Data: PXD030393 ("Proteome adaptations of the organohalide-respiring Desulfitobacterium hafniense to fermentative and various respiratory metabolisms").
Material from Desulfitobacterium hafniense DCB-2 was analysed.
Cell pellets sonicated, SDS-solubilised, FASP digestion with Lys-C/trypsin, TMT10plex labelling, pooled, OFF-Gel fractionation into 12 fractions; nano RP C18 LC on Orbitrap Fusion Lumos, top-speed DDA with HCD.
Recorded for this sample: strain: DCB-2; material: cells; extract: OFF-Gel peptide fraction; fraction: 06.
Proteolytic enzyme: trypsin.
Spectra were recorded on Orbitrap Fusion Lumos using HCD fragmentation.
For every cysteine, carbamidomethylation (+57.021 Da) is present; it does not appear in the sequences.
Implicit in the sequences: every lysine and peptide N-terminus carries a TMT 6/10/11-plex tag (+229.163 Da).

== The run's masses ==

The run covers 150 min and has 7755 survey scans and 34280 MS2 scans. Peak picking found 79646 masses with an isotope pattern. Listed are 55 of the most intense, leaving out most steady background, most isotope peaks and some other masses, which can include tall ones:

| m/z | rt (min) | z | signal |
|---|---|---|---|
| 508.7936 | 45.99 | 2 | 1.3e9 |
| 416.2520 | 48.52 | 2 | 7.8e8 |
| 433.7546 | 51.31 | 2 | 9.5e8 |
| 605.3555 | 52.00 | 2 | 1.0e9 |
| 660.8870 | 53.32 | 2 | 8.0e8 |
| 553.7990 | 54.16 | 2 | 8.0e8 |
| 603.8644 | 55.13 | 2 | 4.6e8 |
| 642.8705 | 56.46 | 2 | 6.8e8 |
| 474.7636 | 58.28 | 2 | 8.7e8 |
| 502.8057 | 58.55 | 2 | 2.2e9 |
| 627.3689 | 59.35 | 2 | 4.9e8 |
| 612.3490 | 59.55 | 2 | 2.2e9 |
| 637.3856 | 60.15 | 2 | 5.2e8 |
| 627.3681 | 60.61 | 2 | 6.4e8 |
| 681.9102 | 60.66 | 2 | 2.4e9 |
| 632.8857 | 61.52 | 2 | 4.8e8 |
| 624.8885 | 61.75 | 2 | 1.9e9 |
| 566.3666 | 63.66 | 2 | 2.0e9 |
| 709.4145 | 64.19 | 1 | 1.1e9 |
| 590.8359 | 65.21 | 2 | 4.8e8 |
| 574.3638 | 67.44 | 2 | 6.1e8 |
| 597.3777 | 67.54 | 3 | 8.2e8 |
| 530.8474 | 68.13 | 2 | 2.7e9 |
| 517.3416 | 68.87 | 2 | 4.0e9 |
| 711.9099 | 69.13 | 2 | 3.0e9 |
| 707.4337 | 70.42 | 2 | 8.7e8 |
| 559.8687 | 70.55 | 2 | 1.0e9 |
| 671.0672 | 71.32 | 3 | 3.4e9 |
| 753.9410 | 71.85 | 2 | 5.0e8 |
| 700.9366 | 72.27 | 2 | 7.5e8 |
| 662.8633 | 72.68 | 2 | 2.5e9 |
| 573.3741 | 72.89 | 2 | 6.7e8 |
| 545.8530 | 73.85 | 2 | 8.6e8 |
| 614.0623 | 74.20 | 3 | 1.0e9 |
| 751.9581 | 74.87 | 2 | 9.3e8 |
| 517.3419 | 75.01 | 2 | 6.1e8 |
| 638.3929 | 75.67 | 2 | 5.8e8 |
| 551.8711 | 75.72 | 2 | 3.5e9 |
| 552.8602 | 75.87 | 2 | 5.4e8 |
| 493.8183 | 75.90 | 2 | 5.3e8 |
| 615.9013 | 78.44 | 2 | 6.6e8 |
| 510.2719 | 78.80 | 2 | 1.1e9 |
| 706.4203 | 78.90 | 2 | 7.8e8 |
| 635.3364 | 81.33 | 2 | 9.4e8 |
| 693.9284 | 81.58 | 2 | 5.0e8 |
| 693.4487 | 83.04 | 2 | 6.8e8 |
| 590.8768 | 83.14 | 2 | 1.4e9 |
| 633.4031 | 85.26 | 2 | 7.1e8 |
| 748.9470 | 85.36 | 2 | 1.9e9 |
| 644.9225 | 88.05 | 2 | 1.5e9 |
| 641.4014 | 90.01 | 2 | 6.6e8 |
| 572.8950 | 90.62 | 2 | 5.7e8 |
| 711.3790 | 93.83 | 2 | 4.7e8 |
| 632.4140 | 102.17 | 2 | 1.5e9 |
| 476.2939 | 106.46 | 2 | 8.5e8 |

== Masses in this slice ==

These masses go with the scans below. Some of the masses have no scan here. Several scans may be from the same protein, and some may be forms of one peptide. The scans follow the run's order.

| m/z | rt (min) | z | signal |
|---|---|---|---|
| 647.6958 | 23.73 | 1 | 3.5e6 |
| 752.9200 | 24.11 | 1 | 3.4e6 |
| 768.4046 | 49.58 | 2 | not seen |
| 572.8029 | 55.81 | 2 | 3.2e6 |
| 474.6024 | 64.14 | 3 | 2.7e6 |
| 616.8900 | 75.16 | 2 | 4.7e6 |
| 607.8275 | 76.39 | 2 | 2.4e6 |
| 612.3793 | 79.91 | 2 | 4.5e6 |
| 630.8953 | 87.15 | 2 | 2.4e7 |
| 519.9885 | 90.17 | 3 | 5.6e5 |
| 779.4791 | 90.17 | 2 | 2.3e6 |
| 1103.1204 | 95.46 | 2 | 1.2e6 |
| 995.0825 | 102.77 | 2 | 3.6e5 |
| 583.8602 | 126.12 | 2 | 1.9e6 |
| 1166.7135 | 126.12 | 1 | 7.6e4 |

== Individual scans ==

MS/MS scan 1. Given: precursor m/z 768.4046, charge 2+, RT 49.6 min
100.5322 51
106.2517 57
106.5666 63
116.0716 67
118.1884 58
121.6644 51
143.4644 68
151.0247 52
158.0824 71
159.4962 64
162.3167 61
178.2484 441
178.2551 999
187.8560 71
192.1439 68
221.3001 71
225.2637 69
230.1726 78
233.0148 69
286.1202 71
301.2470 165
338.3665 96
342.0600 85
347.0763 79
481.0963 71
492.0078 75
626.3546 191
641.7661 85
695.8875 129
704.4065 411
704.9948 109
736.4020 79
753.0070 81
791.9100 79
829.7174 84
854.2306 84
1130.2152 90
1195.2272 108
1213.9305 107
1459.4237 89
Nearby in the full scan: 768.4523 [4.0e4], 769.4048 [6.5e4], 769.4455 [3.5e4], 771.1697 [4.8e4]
ID: unidentified

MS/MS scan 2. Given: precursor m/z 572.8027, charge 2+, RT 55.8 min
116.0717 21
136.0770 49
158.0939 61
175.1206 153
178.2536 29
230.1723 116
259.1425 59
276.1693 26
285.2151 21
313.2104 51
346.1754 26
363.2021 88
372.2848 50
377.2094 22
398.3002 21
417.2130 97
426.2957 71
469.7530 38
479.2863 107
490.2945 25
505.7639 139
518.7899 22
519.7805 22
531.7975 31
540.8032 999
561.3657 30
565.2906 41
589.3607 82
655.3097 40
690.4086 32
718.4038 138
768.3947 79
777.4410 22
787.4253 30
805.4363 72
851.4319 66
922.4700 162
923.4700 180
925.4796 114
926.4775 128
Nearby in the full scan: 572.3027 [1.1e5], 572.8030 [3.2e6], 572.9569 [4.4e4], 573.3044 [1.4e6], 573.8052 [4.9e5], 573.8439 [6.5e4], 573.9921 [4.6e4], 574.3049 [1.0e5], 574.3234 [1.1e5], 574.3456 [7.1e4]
ID: M[+15.9949]LYESTR
Match confidence: firm
Fragment assignments: 136.0770 Imm-Y | 158.0939 y1-NH3 | 175.1206 y1 | 230.1723 whole tag | 259.1425 y2-NH3 | 276.1693 y2 | 346.1754 y3-NH3 | 363.2021 y3 | 377.2094 b1 | 426.2957 b2-CH4SO | 490.2945 b2 | 540.8032 prec-CH4SO 2+ | 589.3607 b3-CH4SO | 655.3097 y5 | 718.4038 b4-CH4SO | 768.3947 y6 | 805.4363 b5-CH4SO | 851.4319 b5-H2O

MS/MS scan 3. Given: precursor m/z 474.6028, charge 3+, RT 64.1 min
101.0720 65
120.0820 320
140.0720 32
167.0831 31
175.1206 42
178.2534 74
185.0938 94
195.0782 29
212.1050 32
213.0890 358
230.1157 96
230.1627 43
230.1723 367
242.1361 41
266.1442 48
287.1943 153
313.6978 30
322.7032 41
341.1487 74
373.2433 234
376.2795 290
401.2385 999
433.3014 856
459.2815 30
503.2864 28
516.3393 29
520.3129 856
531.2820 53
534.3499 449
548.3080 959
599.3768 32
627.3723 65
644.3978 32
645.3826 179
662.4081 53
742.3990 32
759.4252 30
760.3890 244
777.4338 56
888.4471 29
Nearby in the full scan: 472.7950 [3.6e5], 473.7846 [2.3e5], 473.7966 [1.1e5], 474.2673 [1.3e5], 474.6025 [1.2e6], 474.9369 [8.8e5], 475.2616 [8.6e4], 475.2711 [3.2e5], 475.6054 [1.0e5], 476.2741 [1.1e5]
ID: GNFPDQTGK
Match confidence: firm
Fragment assignments: 101.0720 Imm-Q | 120.0820 Imm-F | 185.0938 PD-CO internal | 212.1050 QT-H2O internal | 213.0890 PD internal | 230.1157 QT internal | 230.1723 whole tag | 287.1943 b1 | 322.7032 y4-H2O 2+ | 341.1487 PDQ internal | 373.2433 a2 | 376.2795 y1 | 401.2385 b2 | 433.3014 y2 | 516.3393 y3-H2O | 520.3129 a3 | 531.2820 b3-NH3 | 534.3499 y3 | 548.3080 b3 | 644.3978 y4-H2O | 645.3826 y4-NH3 | 662.4081 y4 | 759.4252 y5-H2O | 760.3890 b5 | 777.4338 y5 | 888.4471 b6

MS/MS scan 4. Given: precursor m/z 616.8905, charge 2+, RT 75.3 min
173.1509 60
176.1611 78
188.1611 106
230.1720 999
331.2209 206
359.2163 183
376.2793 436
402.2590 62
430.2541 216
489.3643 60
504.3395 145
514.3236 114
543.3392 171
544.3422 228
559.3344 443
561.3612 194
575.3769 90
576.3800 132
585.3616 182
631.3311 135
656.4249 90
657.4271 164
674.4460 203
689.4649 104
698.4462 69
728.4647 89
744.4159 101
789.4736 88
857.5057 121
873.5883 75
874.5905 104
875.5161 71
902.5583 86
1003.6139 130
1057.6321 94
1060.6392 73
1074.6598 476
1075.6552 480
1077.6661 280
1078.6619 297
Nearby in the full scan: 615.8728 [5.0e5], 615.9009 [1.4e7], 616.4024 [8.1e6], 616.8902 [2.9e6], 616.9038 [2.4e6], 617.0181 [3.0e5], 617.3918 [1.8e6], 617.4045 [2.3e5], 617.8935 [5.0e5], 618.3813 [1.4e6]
ID: SAENLLK
Match confidence: tentative
Fragment assignments: 230.1720 whole tag | 376.2793 y1 | 489.3643 y2 | 631.3311 b4 | 744.4159 b5 | 857.5057 b6

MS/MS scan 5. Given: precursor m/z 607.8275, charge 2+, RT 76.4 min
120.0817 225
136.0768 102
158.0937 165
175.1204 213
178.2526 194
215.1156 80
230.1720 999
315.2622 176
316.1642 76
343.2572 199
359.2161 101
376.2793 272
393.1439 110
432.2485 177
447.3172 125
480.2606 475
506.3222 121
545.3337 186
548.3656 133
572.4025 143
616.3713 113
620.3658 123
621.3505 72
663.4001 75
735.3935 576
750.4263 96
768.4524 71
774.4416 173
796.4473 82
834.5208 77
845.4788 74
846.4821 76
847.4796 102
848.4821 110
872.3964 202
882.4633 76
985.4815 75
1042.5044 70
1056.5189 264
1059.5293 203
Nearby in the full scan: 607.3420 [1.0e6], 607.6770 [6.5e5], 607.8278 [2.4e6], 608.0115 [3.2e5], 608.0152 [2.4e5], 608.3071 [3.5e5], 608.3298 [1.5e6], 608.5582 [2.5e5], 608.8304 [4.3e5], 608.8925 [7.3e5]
ID: IYNDFTGR
Match confidence: firm
Fragment assignments: 120.0817 Imm-F | 136.0768 Imm-Y | 158.0937 y1-NH3 | 175.1204 y1 | 215.1156 y2-NH3 | 230.1720 whole tag | 315.2622 a1 | 316.1642 y3-NH3 | 343.2572 b1 | 393.1439 YND internal | 480.2606 y4 | 506.3222 b2 | 620.3658 b3 | 735.3935 b4 | 872.3964 y7 | 882.4633 b5

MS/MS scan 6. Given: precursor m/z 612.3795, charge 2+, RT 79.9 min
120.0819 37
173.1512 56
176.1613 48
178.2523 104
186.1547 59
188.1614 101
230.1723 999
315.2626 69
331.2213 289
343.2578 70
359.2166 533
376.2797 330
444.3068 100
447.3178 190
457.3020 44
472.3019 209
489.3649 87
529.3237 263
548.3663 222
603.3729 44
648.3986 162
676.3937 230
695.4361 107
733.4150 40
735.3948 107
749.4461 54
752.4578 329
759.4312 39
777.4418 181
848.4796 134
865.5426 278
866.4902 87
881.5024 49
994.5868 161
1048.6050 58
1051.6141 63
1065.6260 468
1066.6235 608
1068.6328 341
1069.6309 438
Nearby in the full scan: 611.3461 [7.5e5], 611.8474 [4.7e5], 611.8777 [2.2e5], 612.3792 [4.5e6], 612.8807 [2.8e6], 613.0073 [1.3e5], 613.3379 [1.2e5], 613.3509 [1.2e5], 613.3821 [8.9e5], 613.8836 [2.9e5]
ID: ELGFTAK
Match confidence: firm
Fragment assignments: 120.0819 Imm-F | 230.1723 whole tag | 331.2213 a1 | 359.2166 b1 | 376.2797 y1 | 444.3068 a2 | 447.3178 y2 | 472.3019 b2 | 529.3237 b3 | 548.3663 y3 | 603.3729 prec-H2O 2+ | 648.3986 a4 | 676.3937 b4 | 695.4361 y4 | 749.4461 a5 | 752.4578 y5 | 759.4312 b5-H2O | 777.4418 b5 | 848.4796 b6 | 865.5426 y6

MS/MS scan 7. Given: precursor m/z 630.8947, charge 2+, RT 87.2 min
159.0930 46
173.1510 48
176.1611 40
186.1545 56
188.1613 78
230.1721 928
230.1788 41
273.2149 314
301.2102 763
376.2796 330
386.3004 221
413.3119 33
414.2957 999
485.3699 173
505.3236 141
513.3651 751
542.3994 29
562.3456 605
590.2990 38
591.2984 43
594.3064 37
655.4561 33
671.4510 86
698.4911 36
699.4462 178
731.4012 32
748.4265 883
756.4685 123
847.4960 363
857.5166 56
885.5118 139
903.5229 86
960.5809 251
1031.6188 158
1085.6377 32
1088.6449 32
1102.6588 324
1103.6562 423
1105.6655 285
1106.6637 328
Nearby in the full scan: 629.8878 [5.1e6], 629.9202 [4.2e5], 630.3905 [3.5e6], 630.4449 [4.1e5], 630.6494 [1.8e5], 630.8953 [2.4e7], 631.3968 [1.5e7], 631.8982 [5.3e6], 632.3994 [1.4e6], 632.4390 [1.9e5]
ID: ALVWGEK
Match confidence: firm
Fragment assignments: 159.0930 Imm-W | 230.1721 whole tag | 273.2149 a1 | 301.2102 b1 | 376.2796 y1 | 386.3004 a2 | 414.2957 b2 | 485.3699 a3 | 505.3236 y2 | 513.3651 b3 | 562.3456 y3 | 671.4510 a4 | 699.4462 b4 | 731.4012 y4-NH3 | 748.4265 y4 | 756.4685 b5 | 847.4960 y5 | 857.5166 a6 | 885.5118 b6 | 960.5809 y6

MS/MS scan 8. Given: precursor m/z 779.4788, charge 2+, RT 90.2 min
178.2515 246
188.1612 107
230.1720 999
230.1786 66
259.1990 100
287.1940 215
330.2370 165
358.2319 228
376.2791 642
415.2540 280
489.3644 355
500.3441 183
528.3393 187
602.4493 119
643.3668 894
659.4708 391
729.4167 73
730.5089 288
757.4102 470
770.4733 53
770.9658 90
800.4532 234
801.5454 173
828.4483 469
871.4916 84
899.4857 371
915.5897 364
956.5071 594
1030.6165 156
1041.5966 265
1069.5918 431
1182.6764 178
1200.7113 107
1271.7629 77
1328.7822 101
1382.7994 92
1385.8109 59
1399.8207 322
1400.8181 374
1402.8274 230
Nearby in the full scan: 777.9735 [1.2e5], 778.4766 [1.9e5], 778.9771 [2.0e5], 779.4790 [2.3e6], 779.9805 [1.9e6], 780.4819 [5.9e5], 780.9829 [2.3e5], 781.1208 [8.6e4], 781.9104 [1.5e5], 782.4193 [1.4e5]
ID: GAGLDNAAGLLK
Match confidence: firm
Fragment assignments: 230.1720 whole tag | 259.1990 a1 | 287.1940 b1 | 330.2370 a2 | 358.2319 b2 | 376.2791 y1 | 415.2540 b3 | 489.3644 y2 | 500.3441 a4 | 528.3393 b4 | 602.4493 y3 | 643.3668 b5 | 659.4708 y4 | 729.4167 a6 | 730.5089 y5 | 757.4102 b6 | 770.4733 prec-H2O 2+ | 770.9658 prec-NH3 2+ | 800.4532 a7 | 801.5454 y6 | 828.4483 b7 | 871.4916 a8 | 899.4857 b8 | 915.5897 y7 | 956.5071 b9 | 1030.6165 y8 | 1041.5966 a10 | 1069.5918 b10 | 1182.6764 b11 | 1271.7629 y11

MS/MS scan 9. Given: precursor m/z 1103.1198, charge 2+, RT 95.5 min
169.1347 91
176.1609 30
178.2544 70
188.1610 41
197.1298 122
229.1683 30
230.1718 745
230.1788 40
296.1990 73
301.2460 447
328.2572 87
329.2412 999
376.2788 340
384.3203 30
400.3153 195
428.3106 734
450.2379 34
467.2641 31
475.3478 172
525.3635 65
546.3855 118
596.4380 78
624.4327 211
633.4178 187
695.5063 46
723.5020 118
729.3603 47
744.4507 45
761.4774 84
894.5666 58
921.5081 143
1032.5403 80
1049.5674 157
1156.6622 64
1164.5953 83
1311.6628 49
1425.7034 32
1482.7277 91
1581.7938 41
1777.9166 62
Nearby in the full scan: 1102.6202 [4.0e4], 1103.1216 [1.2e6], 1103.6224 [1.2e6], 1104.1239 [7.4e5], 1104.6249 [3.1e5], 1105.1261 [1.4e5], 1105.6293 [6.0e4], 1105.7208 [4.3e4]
ID: VVPVVGNFDQCQSAVK
Match confidence: firm
Fragment assignments: 169.1347 VP-CO internal | 197.1298 VP internal | 230.1718 whole tag | 296.1990 VPV internal | 301.2460 a1 | 329.2412 b1 | 376.2788 y1 | 400.3153 a2 | 428.3106 b2 | 467.2641 PVVGN internal | 475.3478 y2 | 525.3635 b3 | 546.3855 y3 | 596.4380 a4 | 624.4327 b4 | 633.4178 y4 | 695.5063 a5 | 723.5020 b5 | 744.4507 y5-NH3 | 761.4774 y5 | 894.5666 b7 | 921.5081 y6 | 1032.5403 y7-NH3 | 1049.5674 y7 | 1156.6622 b9 | 1164.5953 y8 | 1311.6628 y9 | 1425.7034 y10 | 1482.7277 y11 | 1581.7938 y12 | 1777.9166 y14

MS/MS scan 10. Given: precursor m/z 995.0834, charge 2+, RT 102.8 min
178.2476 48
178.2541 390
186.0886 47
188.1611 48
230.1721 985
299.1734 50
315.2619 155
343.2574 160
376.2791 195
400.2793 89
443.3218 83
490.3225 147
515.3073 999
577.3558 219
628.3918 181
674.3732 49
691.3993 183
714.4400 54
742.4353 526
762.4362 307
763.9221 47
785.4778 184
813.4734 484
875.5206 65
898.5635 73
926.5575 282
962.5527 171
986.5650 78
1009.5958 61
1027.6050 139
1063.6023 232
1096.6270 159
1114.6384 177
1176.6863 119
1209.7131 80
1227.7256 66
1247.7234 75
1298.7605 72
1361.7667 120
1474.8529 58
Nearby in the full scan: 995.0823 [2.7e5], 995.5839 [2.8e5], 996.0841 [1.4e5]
ID: LGDINAITSIANSNK
Match confidence: firm
Fragment assignments: 186.0886 NA internal | 230.1721 whole tag | 299.1734 INA internal | 315.2619 a1 | 343.2574 b1 | 376.2791 y1 | 400.2793 b2 | 490.3225 y2 | 515.3073 b3 | 577.3558 y3 | 628.3918 b4 | 674.3732 y4-NH3 | 691.3993 y4 | 714.4400 a5 | 742.4353 b5 | 762.4362 y5 | 785.4778 a6 | 813.4734 b6 | 875.5206 y6 | 898.5635 a7 | 926.5575 b7 | 962.5527 y7 | 986.5650 prec-NH3 2+ | 1009.5958 b8-H2O | 1027.6050 b8 | 1063.6023 y8 | 1096.6270 b9-H2O | 1114.6384 b9 | 1176.6863 y9 | 1209.7131 b10-H2O | 1227.7256 b10 | 1247.7234 y10 | 1298.7605 b11 | 1361.7667 y11 | 1474.8529 y12

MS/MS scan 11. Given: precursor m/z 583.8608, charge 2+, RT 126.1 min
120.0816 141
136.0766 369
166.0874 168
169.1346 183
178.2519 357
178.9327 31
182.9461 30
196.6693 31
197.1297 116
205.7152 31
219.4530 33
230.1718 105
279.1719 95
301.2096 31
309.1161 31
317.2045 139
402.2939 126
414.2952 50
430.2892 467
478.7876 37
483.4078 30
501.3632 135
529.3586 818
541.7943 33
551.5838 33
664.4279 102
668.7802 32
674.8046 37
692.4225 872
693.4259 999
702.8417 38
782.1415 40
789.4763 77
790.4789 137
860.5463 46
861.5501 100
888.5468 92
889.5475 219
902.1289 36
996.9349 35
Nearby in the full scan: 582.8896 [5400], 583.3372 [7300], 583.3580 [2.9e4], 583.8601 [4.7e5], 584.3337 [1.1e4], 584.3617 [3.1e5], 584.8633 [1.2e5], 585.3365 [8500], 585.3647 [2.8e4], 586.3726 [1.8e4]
ID: SLVYPVLF
Match confidence: firm
Fragment assignments: 120.0816 Imm-F | 136.0766 Imm-Y | 166.0874 y1 | 169.1346 PV-CO internal | 197.1297 PV internal | 230.1718 whole tag | 279.1719 y2 | 317.2045 b1 | 402.2939 a2 | 430.2892 b2 | 501.3632 a3 | 529.3586 b3 | 664.4279 a4 | 692.4225 b4 | 789.4763 b5 | 860.5463 a6 | 888.5468 b6

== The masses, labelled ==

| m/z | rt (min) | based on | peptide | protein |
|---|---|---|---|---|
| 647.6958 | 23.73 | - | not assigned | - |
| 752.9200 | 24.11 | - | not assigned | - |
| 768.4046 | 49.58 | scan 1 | not assigned | - |
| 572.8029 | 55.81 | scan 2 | M[+15.9949]LYESTR | Threonine synthase (B8G015) |
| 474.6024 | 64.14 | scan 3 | GNFPDQTGK | Threonine synthase (B8G015) |
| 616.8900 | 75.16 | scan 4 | SAENLLK (uncertain) | ligA, if the peptide is right |
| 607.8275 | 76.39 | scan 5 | IYNDFTGR | Superfamily I DNA/RNA helicase (B8FV53) |
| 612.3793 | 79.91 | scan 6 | ELGFTAK | ligA |
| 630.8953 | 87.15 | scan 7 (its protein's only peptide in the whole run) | ALVWGEK | Rubredoxin-type Fe(Cys)4 protein (B8FSQ6) (rests on one peptide) |
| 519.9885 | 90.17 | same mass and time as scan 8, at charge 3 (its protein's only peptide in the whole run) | GAGLDNAAGLLK | trmFO (rests on one peptide) |
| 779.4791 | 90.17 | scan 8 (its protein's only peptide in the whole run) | GAGLDNAAGLLK | trmFO (rests on one peptide) |
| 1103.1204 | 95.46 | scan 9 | VVPVVGNFDQCQSAVK | Threonine synthase (B8G015) |
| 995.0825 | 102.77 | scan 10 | LGDINAITSIANSNK | Superfamily I DNA/RNA helicase (B8FV53) |
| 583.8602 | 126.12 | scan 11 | SLVYPVLF | Superfamily I DNA/RNA helicase (B8FV53) |
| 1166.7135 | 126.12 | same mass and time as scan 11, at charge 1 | SLVYPVLF | Superfamily I DNA/RNA helicase (B8FV53) |

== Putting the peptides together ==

- Scans 2, 3 and 9: 3 peptides of Threonine synthase (Dhaf_3053, B8G015). These scans cover residues 1-16 and 185-200 of its 494 residues.
- Scans 5, 10 and 11: 3 peptides of Superfamily I DNA/RNA helicase (Dhaf_0634, B8FV53). These scans cover residues 97-111, 153-160 and 191-198 of its 1584 residues.